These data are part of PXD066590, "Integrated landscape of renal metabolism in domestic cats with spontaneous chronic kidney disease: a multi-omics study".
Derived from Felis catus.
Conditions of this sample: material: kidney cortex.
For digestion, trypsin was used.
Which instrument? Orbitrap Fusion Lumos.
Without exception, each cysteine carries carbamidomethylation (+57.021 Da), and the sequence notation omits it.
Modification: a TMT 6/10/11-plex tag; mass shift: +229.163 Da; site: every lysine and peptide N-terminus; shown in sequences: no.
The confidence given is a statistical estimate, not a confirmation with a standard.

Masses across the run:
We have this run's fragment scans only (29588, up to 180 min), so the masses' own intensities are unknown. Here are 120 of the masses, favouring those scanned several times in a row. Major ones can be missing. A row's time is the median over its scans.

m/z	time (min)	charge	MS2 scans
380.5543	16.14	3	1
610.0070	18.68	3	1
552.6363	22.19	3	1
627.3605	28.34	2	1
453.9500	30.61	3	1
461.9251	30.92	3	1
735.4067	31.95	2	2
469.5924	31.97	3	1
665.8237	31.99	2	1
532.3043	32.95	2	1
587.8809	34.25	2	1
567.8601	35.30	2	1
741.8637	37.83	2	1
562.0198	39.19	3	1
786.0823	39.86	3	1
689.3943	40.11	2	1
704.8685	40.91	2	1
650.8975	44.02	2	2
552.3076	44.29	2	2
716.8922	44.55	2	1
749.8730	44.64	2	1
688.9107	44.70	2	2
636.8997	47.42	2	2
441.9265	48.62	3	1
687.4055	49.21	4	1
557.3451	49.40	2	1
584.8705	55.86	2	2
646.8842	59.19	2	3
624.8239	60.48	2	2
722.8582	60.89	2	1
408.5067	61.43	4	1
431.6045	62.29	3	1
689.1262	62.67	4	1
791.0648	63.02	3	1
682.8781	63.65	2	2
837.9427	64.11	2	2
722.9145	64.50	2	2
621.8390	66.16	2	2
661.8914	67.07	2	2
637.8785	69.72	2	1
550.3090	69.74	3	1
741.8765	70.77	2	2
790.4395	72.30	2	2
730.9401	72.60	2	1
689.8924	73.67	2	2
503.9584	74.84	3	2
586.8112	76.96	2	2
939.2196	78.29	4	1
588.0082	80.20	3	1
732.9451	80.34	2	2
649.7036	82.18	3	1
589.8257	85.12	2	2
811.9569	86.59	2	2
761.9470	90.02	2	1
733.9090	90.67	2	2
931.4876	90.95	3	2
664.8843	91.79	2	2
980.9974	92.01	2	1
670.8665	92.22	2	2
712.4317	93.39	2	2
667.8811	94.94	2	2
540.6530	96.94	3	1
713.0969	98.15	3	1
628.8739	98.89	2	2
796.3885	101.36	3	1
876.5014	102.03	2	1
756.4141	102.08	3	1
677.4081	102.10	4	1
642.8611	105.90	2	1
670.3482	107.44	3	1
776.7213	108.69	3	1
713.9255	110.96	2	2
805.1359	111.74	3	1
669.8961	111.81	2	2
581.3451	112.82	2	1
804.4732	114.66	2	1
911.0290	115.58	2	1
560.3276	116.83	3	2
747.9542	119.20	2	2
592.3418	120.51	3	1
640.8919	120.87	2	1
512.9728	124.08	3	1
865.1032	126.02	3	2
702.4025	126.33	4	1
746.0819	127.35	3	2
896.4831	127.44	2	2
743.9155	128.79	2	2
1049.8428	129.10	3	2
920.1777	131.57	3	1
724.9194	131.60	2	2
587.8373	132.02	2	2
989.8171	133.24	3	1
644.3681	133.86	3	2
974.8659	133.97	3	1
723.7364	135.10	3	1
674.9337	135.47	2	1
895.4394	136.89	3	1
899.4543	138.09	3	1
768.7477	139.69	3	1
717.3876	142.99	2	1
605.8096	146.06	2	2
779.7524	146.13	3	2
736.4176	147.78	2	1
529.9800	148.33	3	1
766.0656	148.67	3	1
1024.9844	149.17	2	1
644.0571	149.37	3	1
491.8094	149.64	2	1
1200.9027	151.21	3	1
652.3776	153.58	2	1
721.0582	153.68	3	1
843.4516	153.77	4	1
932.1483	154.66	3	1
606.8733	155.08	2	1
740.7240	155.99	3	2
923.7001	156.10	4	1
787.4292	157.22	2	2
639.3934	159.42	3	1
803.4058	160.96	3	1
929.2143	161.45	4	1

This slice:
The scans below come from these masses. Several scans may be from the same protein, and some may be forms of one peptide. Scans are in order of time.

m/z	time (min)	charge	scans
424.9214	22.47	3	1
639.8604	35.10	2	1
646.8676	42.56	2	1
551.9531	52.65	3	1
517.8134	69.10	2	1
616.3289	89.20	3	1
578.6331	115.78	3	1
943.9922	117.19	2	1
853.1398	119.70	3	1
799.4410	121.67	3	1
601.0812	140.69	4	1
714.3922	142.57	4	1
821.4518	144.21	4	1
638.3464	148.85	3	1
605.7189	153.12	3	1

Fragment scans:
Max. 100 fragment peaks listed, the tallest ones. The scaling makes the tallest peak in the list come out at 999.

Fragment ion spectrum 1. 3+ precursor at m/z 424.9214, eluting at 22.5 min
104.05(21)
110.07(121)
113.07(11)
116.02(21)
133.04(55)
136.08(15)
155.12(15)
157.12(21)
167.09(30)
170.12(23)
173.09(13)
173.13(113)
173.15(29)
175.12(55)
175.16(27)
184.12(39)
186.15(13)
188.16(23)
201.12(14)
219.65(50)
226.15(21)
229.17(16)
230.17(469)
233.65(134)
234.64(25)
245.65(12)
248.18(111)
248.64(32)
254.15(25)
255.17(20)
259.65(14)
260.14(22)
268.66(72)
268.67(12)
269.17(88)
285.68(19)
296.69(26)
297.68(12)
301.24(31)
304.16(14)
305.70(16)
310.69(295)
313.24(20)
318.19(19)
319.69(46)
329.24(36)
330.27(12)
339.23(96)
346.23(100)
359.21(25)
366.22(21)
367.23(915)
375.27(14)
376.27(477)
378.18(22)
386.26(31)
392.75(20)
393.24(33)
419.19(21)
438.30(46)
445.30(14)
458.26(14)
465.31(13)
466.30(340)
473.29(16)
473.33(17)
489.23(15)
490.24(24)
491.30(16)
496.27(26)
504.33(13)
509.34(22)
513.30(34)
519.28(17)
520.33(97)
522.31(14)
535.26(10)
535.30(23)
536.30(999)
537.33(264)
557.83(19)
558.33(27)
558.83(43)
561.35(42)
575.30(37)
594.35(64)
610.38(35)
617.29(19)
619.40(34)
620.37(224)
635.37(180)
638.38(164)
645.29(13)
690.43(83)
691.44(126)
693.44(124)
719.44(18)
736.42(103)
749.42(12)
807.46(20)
Proposed peptides:
* HVATVCK (99%)
Source protein: EGF domain-specific O-linked N-acetylglucosamine transferase (EOGT, A0ABI7W5S2)
Peak identities: imm(H) 110.07, imm(C(cam)) 133.04, int AT 173.09, int TV-CO 173.13, b1++ 184.12, int TV 201.12, intact tag 230.17, b2++ 233.65, y2-NH3++ 260.14, y2++ 268.66, b3++ 269.17, b4-H2O++ 310.69, y3++ 318.19, b4++ 319.69, a1 339.23, b1 367.23, y1 376.27, a2 438.30, b2 466.30, a3 509.34, y2-NH3 519.28, y2 536.30, b3 537.33, a4 610.38, b4-H2O 620.37, y3 635.37, b4 638.38, b5-H2O 719.44, y4 736.42, y5 807.46

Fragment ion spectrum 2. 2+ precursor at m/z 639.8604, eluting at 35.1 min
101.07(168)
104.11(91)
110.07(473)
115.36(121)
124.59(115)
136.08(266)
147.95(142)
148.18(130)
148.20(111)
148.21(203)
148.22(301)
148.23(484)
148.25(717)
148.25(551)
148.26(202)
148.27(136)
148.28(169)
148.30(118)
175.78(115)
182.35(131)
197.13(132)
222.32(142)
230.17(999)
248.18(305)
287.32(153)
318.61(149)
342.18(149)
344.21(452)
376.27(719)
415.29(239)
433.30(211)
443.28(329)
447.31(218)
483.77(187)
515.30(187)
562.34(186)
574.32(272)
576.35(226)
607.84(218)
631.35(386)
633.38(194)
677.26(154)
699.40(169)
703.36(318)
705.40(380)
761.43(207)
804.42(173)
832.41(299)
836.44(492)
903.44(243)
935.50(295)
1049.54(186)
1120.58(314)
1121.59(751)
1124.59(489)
Proposed peptides:
* NVMEEAK (99%)
Source protein: Coatomer subunit beta' (COPB2, A0ABI7XSD1)
Peak identities: intact tag 230.17, b1 344.21, y1 376.27, a2 415.29, b2 443.28, y2 447.31, b3 574.32, y3 576.35, p-NH3++ 631.35, b4 703.36, y4 705.40, b5 832.41, y5 836.44, b6 903.44, y6 935.50

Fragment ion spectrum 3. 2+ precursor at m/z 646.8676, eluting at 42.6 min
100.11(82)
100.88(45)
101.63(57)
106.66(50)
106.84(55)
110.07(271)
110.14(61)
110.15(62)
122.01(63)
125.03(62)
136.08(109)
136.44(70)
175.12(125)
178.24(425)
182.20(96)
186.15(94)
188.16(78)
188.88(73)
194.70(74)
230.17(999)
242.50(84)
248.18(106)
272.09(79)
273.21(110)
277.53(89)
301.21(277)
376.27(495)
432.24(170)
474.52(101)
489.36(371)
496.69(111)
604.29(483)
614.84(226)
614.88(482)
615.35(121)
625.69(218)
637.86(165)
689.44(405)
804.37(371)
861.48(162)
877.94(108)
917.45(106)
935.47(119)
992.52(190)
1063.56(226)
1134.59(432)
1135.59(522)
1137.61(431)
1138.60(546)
Proposed peptides:
* AMGDAEIK (98%)
Source protein: Coatomer subunit beta' (COPB2, A0ABI7XSD1)
Peak identities: intact tag 230.17, a1 273.21, b1 301.21, y1 376.27, b2 432.24, y2 489.36, b4 604.29, p-H2O++ 637.86, y4 689.44, b6 804.37, y6 861.48, b7 917.45, y7 992.52

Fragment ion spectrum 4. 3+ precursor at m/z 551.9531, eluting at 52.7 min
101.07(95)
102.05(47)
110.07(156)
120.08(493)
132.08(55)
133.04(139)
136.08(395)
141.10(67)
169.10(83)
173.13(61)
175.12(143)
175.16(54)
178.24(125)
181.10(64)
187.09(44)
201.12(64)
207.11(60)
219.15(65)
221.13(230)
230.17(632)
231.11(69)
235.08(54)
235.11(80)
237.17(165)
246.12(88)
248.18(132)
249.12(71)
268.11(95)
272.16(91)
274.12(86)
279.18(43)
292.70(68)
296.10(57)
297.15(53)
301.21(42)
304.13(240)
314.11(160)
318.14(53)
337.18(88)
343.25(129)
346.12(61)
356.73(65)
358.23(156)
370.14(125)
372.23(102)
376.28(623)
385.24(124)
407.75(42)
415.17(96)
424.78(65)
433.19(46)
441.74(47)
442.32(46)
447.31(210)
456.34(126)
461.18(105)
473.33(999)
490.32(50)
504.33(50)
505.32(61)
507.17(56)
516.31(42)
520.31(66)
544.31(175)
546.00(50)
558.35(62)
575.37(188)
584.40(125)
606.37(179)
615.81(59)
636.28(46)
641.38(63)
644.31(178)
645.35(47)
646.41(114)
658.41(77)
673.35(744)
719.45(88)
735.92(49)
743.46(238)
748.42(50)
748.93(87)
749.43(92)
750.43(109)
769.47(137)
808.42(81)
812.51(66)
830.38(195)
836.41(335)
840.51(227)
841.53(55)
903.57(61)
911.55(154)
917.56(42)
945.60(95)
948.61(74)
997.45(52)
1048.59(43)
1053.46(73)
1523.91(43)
Proposed peptides:
* QWEYCGQPK (99%)
Source protein: peptidyl-tRNA hydrolase (PTRH2, A0ABI7Z4W9)
Peak identities: imm(Q) 101.07, imm(E) 102.05, imm(C(cam)) 133.04, imm(Y) 136.08, intact tag 230.17, y2++ 237.17, int CGQ 346.12, b1 358.23, y1 376.28, y2 473.33, a2 516.31, b2 544.31, y4-NH3 641.38, a3 645.35, y4 658.41, b3 673.35, a4 808.42, b4 836.41, b6 1053.46

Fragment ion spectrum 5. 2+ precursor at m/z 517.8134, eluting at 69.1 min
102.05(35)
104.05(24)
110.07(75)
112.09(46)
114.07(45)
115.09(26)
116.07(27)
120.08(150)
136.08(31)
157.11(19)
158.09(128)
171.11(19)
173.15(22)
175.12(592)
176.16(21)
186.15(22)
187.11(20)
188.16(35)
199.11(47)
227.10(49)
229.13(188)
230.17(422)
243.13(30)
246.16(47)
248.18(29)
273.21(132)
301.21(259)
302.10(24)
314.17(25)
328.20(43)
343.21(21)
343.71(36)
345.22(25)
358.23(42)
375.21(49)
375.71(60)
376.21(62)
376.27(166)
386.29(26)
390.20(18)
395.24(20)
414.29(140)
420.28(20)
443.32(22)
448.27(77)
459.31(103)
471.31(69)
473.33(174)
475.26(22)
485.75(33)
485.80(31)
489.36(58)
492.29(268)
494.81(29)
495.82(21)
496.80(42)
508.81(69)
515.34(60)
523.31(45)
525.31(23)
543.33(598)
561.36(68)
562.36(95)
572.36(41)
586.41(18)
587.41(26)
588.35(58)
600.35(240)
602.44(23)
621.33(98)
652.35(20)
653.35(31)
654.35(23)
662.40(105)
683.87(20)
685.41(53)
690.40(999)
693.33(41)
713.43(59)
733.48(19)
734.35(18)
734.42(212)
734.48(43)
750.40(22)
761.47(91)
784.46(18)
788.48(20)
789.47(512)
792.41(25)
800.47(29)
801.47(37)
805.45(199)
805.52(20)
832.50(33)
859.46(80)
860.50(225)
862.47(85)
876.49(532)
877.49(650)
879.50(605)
Proposed peptides:
* ALEFVAR (99%)
Source protein: Collagen type VI alpha 3 chain (COL6A3, A0ABI7X184)
Peak identities: imm(E) 102.05, imm(R-NH3) 112.09, imm(F) 120.08, y1-H2O 157.11, y1-NH3 158.09, int VA 171.11, y1 175.12, y2-NH3 229.13, intact tag 230.17, int LE 243.13, y2 246.16, a1 273.21, b1 301.21, y3-NH3 328.20, y3 345.22, a2 386.29, int LEF 390.20, b2 414.29, y4-NH3 475.26, y4 492.29, p-H2O++ 508.81, a3 515.34, b3 543.33, y5 621.33, a4 662.40, b4 690.40, y6 734.42, a5 761.47, b5 789.47, a6 832.50, b6 860.50

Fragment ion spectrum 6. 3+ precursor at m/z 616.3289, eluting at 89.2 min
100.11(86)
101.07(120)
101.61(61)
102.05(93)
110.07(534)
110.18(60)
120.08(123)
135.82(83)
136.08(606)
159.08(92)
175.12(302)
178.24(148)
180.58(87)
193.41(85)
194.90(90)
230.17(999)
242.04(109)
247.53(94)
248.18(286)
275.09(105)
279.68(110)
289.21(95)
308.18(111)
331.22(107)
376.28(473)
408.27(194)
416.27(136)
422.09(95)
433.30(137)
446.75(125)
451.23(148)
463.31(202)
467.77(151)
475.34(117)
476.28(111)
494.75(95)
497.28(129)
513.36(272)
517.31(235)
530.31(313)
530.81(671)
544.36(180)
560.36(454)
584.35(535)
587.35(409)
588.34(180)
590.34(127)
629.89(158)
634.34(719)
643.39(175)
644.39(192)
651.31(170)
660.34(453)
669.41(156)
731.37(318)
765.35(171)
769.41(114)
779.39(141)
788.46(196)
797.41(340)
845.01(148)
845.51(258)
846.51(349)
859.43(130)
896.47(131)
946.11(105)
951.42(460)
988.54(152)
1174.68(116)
Proposed peptides:
* SVEDAQEASLALTQR (90%)
Source protein: Collagen type VI alpha 3 chain (COL6A3, A0ABI7X184)
Peak identities: imm(Q) 101.07, imm(E) 102.05, y1 175.12, intact tag 230.17, a1 289.21, b2 416.27, y4 517.31, y5 588.34, b4 660.34, b5 731.37, y7 788.46, b6 859.43, y9 988.54

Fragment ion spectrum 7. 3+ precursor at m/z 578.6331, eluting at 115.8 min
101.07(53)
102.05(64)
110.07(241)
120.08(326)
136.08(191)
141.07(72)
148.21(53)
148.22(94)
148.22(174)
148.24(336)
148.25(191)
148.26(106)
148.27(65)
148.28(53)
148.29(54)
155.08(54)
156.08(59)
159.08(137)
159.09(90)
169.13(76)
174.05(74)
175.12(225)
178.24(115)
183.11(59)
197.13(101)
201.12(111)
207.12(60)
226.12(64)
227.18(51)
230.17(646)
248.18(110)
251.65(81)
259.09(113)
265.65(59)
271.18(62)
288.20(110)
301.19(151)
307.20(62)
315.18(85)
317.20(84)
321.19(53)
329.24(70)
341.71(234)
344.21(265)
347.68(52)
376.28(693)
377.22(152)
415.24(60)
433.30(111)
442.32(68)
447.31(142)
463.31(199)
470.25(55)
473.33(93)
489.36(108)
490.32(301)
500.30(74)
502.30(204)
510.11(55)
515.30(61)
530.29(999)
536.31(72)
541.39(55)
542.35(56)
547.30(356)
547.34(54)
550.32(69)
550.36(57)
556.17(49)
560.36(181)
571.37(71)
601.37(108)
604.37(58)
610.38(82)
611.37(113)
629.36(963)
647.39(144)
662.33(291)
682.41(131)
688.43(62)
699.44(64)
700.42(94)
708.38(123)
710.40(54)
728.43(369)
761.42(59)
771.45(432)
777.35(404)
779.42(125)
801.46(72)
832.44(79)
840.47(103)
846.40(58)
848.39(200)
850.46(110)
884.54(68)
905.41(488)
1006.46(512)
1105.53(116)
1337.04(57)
Proposed peptides:
* NWVVTGADDMQIR (99%)
Source protein: Coatomer subunit beta' (COPB2, A0ABI7XSD1)
Peak identities: imm(Q) 101.07, imm(W) 159.09, y1 175.12, intact tag 230.17, y2-NH3 271.18, y2 288.20, b1 344.21, a2 502.30, b2 530.29, y4 547.30, a3 601.37, b3 629.36, y5 662.33, b4 728.43, y6 777.35, y7 848.39, y8 905.41, y9 1006.46, y10 1105.53

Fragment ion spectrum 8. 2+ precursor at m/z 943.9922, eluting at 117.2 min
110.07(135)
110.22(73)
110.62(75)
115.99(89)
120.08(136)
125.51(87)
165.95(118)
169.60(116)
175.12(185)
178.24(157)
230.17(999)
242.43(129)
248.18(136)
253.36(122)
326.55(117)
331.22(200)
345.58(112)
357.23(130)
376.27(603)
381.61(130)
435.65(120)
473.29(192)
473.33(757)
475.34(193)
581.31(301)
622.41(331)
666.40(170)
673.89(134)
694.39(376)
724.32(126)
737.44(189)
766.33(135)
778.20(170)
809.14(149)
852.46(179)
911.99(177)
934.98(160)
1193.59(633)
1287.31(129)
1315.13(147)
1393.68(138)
Proposed peptides:
* TYSLPEDDDFVK (99%)
Source protein: Coiled-coil domain-containing protein 93 (CCDC93, A0ABI7WLX0)
Peak identities: imm(F) 120.08, intact tag 230.17, b1 331.22, y1 376.27, y2 475.34, b3 581.31, y3 622.41, a4 666.40, b4 694.39, y4 737.44, y5 852.46, p-H2O++ 934.98, y8 1193.59

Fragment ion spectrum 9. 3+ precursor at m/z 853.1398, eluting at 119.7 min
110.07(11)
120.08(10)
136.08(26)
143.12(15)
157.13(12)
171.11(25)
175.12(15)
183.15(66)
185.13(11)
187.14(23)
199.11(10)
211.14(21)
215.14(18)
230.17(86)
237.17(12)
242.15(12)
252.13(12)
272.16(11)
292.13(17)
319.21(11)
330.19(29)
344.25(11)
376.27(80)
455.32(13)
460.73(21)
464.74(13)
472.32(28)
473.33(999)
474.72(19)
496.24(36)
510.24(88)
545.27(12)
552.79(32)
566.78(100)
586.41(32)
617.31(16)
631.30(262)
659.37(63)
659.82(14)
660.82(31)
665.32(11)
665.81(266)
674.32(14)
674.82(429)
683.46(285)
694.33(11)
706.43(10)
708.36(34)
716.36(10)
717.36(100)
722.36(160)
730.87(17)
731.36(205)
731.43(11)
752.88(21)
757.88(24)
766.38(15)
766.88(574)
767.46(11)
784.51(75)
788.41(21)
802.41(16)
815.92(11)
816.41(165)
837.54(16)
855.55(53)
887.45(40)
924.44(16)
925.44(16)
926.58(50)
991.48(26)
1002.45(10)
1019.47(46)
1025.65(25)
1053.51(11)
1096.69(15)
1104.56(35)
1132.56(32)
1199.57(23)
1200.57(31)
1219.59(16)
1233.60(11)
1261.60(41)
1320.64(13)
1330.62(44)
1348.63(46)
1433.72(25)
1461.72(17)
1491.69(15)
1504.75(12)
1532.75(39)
Proposed peptides:
* RGTDECAIESIAVAATPIPK (99%)
Source protein: Dipeptidyl peptidase 1 (CTSC, A0ABI7Y3X7)
Peak identities: int AV-CO 143.12, int AI-CO 157.13, int AV 171.11, int PI-CO 183.15, int AI 185.13, int TP 199.11, int PI 211.14, intact tag 230.17, y2++ 237.17, int AVA 242.15, int SIA 272.16, b4++ 330.19, y1 376.27, y2-H2O 455.32, y2 473.33, b6++ 474.72, b7++ 510.24, b8++ 566.78, y3 586.41, b9++ 631.30, b4 659.37, b10-H2O++ 665.81, b10++ 674.82, y4 683.46, b11-H2O++ 722.36, b11++ 731.36, b12-H2O++ 757.88, b12++ 766.88, y5 784.51, b5 788.41, b13++ 816.41, y6-H2O 837.54, y6 855.55, b15++ 887.45, y7 926.58, a7 991.48, b7-NH3 1002.45, b7 1019.47, y8 1025.65, y9 1096.69, a8 1104.56, b8 1132.56, a9 1233.60, b9 1261.60, a10 1320.64, b10-H2O 1330.62, b10 1348.63, a11 1433.72, b11 1461.72, a12 1504.75, b12 1532.75

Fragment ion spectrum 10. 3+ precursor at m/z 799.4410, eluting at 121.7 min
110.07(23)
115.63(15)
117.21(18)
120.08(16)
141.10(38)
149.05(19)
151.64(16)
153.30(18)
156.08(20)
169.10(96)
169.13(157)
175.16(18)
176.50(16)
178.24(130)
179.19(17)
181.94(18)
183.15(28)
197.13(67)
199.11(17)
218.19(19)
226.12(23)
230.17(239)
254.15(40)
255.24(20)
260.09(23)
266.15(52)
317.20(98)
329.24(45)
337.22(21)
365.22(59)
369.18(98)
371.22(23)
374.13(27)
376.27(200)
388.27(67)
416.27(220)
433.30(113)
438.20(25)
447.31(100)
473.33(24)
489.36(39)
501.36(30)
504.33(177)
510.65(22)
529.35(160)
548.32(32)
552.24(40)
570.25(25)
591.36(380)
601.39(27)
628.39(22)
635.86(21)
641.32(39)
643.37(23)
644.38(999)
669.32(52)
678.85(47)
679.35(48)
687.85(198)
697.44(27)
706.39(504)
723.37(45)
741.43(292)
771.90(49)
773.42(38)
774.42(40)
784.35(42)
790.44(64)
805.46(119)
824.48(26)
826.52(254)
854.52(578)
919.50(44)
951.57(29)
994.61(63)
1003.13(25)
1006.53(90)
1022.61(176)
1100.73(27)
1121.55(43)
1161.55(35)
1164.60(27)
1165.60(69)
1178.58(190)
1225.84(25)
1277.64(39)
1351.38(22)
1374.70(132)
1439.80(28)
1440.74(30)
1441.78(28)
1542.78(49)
Proposed peptides:
* SVIDPIPAPVGDSNVDSGAK (99%)
Source protein: non-specific serine/threonine protein kinase (PAK2, A0ABI7XA10)
Peak identities: int PA-CO 141.10, int PA 169.10, int PV-CO 169.13, int PV 197.13, intact tag 230.17, int PVG 254.15, int GDS 260.09, int PAP 266.15, b1 317.20, int PAPV 365.22, int PVGD 369.18, int GDSN 374.13, y1 376.27, a2 388.27, b2 416.27, y2 447.31, a3 501.36, y3 504.33, b3 529.35, int PVGDSN 570.25, y4 591.36, b4 644.38, y12-H2O++ 678.85, y12-NH3++ 679.35, y12++ 687.85, y5 706.39, y13++ 723.37, b5 741.43, y14++ 771.90, y6 805.46, a6 826.52, b6 854.52, y7 919.50, b7 951.57, a8 994.61, y8 1006.53, b8 1022.61, y9 1121.55, y10-NH3 1161.55, y10 1178.58, y11 1277.64, y12 1374.70, y14 1542.78

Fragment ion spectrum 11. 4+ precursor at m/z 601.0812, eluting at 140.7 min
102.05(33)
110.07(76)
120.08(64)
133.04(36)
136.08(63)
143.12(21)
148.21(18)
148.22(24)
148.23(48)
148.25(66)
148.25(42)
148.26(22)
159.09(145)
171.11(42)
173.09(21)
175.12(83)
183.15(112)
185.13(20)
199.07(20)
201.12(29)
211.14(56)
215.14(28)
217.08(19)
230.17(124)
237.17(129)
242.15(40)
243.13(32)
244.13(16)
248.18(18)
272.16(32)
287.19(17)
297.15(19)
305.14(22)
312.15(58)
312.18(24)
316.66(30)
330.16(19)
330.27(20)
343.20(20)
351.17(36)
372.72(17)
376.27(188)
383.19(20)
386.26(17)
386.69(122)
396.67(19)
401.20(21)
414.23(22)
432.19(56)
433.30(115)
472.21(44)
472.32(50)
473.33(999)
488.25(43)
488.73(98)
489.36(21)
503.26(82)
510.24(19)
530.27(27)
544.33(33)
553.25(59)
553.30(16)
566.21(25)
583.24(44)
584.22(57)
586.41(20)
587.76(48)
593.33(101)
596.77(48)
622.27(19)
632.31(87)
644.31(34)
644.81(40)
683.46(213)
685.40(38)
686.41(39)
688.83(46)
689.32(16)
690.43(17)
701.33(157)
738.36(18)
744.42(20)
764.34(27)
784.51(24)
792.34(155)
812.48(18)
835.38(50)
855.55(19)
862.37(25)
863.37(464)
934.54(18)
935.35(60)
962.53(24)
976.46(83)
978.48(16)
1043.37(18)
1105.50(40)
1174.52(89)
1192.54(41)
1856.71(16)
Compared with scan 9, this peptide measures about 156.10 Da lighter. Recurring here: that scan's y1, y2, y2++, y3, y4, y5 and y6. Shifted by that mass: scan 9's b4 to 503.26 (b3 here), b5 to 632.31 (b4 here), b7 to 863.37 (b6 here), b8 to 976.46 (b7 here), b9 to 1105.50 (b8 here).
Proposed peptides:
* GTDECAIESIAVAATPIPK (99%)
Source protein: Dipeptidyl peptidase 1 (CTSC, A0ABI7Y3X7)
Peak identities: imm(E) 102.05, imm(C(cam)) 133.04, int AV-CO 143.12, int AV 171.11, int AT 173.09, int PI-CO 183.15, int AI 185.13, int TD-H2O 199.07, int SI 201.12, int PI 211.14, int IE-CO 215.14, int TD 217.08, intact tag 230.17, y2++ 237.17, int AVA 242.15, int IE 243.13, int AAT 244.13, int SIA 272.16, b1 287.19, int IES-H2O 312.15, int IES 330.16, int VAAT 343.20, y1 376.27, int AIES 401.20, y2 473.33, b3 503.26, y3 586.41, b4 632.31, y4 683.46, a5 764.34, y5 784.51, b5 792.34, a6 835.38, y6 855.55, b6 863.37, b7 976.46, b8 1105.50, b9-H2O 1174.52, b9 1192.54

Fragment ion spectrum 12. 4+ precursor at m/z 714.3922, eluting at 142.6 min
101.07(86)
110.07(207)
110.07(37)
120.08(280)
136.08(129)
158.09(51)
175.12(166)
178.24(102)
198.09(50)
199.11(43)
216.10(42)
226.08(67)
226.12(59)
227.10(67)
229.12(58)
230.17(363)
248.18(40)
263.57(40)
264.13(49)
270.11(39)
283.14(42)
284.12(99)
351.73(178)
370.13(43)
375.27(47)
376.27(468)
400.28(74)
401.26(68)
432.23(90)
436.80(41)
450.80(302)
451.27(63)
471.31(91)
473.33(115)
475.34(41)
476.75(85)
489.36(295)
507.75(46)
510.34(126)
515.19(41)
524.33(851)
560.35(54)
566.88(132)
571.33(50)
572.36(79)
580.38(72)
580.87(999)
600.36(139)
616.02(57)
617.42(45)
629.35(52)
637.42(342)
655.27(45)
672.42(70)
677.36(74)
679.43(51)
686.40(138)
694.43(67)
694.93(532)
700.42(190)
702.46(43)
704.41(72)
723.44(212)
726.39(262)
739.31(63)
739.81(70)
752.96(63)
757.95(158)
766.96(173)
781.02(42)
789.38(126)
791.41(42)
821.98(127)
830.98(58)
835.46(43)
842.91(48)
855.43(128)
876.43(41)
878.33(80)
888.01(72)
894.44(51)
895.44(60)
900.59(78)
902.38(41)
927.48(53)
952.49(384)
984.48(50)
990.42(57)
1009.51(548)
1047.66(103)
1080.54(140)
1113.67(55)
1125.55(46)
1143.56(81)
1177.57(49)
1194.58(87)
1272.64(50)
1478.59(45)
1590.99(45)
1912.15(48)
Proposed peptides:
* KDVVFLIDGSQNAGPEFQYIR (99%)
Source protein: Collagen type VI alpha 3 chain (COL6A3, A0ABI7X184)
Peak identities: imm(Q) 101.07, imm(F) 120.08, imm(Y) 136.08, y1-NH3 158.09, y1 175.12, int SQ-H2O 198.09, int PE-CO 199.11, int SQ 216.10, int AGP 226.12, int PE 227.10, int ID 229.12, intact tag 230.17, int GPE 284.12, b2++ 351.73, b3++ 401.26, b4++ 450.80, y3 451.27, y7++ 476.75, b5++ 524.33, b6-NH3++ 572.36, b6++ 580.87, b7++ 637.42, b8++ 694.93, b9++ 723.44, y5 726.39, b10-H2O++ 757.95, b10++ 766.96, b11-H2O++ 821.98, b11++ 830.98, y6 855.43, b12++ 888.01, b4 900.59, y7 952.49, y8 1009.51, b5 1047.66, y9 1080.54, y20-H2O++ 1125.55, y10-NH3 1177.57, y10 1194.58

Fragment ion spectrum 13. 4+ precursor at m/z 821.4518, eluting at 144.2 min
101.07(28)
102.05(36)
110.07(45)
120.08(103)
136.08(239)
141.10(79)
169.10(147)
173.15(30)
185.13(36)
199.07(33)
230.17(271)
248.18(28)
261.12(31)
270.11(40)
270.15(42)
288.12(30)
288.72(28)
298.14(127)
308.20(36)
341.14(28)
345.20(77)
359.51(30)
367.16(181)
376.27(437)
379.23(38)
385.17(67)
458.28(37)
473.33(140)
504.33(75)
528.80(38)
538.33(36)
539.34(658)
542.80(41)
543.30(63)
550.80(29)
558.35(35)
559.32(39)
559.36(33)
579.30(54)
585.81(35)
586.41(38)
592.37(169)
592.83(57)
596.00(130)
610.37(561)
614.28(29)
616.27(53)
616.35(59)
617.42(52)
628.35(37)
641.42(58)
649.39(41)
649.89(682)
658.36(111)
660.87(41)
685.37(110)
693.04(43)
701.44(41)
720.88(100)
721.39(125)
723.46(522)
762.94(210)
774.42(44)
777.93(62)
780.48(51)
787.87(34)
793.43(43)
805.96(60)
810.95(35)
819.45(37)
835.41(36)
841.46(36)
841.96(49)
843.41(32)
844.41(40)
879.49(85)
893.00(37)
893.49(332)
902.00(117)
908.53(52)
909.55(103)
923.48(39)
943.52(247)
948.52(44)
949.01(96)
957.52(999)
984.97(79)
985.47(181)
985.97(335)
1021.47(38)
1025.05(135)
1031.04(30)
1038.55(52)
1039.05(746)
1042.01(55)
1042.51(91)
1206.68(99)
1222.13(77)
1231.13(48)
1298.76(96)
Proposed peptides:
* DITGPLKDPENFQYPAESVLAYK (99%)
Source protein: NAD(P)H dehydrogenase [quinone] 1 (NQO1, A0ABI7WB18)
Peak identities: imm(Q) 101.07, imm(E) 102.05, imm(F) 120.08, imm(Y) 136.08, int PA-CO 141.10, int PA 169.10, int LA 185.13, intact tag 230.17, int YP 261.12, int AES-H2O 270.11, int AES 288.12, int PAE 298.14, int PEN 341.14, b1 345.20, y1 376.27, int PAES 385.17, b2 458.28, y2 539.34, b3 559.32, b7++ 592.37, y3 610.37, int PENFQ 616.27, b4 616.35, b8++ 649.89, y4 723.46, b10++ 762.94, int PLKDP 780.48, b11-H2O++ 810.95, b12++ 893.49, y6 909.55, b13-H2O++ 948.52, b13-NH3++ 949.01, b13++ 957.52, b14++ 1039.05, y16-NH3++ 1042.01, y16-NH3++ isotope 1042.51, y9 1206.68, b18-H2O++ 1222.13, b18++ 1231.13, b8 1298.76

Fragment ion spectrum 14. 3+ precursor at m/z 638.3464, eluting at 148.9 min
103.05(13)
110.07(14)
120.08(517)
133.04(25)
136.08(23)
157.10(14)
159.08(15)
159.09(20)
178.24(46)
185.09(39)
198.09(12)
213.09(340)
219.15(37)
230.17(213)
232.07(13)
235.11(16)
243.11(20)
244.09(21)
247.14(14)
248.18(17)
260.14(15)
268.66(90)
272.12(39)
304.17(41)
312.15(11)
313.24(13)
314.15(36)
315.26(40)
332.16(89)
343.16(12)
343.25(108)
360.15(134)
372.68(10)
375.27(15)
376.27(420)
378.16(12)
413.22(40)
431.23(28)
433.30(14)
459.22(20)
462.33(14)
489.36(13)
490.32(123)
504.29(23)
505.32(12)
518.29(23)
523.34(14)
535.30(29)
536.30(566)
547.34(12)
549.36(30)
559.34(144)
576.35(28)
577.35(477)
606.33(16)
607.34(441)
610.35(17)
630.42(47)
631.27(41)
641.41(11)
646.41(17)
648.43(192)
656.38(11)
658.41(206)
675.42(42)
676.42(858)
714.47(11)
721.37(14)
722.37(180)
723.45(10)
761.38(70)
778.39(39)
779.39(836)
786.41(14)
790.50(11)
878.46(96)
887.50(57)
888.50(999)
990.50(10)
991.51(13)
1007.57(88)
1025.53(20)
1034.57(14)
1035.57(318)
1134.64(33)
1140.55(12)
Proposed peptides:
* LFSVPDFVGDACK (99%)
Source protein: Major vault protein (MVP, A0ABI7ZBV4)
Peak identities: imm(F) 120.08, imm(C(cam)) 133.04, int VG 157.10, int PD-CO 185.09, int PD 213.09, int FV-CO 219.15, intact tag 230.17, int AC 232.07, int FS 235.11, int GDA 244.09, int FV 247.14, y2-NH3++ 260.14, y2++ 268.66, int VGD 272.12, y3++ 304.17, int VPD 312.15, a1 315.26, int VGDA 343.16, b1 343.25, int PDF 360.15, y1 376.27, int FSVP 431.23, int VPDF 459.22, a2 462.33, b2 490.32, y2-H2O 518.29, y2 536.30, a3 549.36, b3-H2O 559.34, b3 577.35, y3 607.34, int PDFVGD 631.27, a4 648.43, b4-H2O 658.41, b4 676.42, y4 722.37, y5-H2O 761.38, y5 779.39, y6 878.46, b6 888.50, a7 1007.57, y7 1025.53, b7 1035.57, b8 1134.64, y8 1140.55

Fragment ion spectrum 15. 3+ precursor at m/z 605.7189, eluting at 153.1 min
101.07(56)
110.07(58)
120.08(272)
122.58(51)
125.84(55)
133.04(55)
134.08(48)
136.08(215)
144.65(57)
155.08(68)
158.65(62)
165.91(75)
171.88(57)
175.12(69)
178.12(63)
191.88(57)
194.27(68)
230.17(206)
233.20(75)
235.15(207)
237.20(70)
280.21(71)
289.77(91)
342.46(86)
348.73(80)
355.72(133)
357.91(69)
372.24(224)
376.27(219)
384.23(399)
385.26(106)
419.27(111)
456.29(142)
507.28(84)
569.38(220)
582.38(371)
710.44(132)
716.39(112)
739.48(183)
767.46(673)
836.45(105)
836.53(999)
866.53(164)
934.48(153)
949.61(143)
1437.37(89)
Proposed peptides:
* AAPLQGVLPGLLAPLR (99%)
Source protein: Collagen type VI alpha 3 chain (COL6A3, A0ABI7X184)
Peak identities: imm(Q) 101.07, int PG 155.08, y1 175.12, intact tag 230.17, b2 372.24, y3 385.26, y4 456.29, y5 569.38, b4 582.38, b5 710.44, y7 739.48, b6 767.46, y8 836.53, b7 866.53, y9 949.61

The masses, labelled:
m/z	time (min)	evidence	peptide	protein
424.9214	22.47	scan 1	HVATVCK	EOGT
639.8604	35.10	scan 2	NVMEEAK	COPB2
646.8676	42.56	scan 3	AMGDAEIK	COPB2
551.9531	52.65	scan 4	QWEYCGQPK	PTRH2
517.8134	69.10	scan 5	ALEFVAR	COL6A3
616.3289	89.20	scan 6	SVEDAQEASLALTQR	COL6A3
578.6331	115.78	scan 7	NWVVTGADDMQIR	COPB2
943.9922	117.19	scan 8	TYSLPEDDDFVK	CCDC93
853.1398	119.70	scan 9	RGTDECAIESIAVAATPIPK	CTSC
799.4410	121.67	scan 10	SVIDPIPAPVGDSNVDSGAK	PAK2
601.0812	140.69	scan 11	GTDECAIESIAVAATPIPK	CTSC
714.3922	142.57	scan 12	KDVVFLIDGSQNAGPEFQYIR	COL6A3
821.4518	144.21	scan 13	DITGPLKDPENFQYPAESVLAYK	NQO1
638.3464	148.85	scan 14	LFSVPDFVGDACK	MVP
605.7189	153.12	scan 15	AAPLQGVLPGLLAPLR	COL6A3

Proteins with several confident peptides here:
- Scans 2, 3 and 7: 3 peptides of Coatomer subunit beta' (COPB2, A0ABI7XSD1). These scans cover residues 70-82, 329-336 and 834-840 of its 905 residues.
- Scans 5, 6, 12 and 15: 4 peptides of Collagen type VI alpha 3 chain (COL6A3, A0ABI7X184). These scans cover residues 404-419, 1026-1046, 1313-1319 and 1549-1563 of its 2972 residues.
- Scans 9 and 11: 2 peptides of Dipeptidyl peptidase 1 (CTSC, A0ABI7Y3X7). These scans cover residues 443-462 of its 463 residues.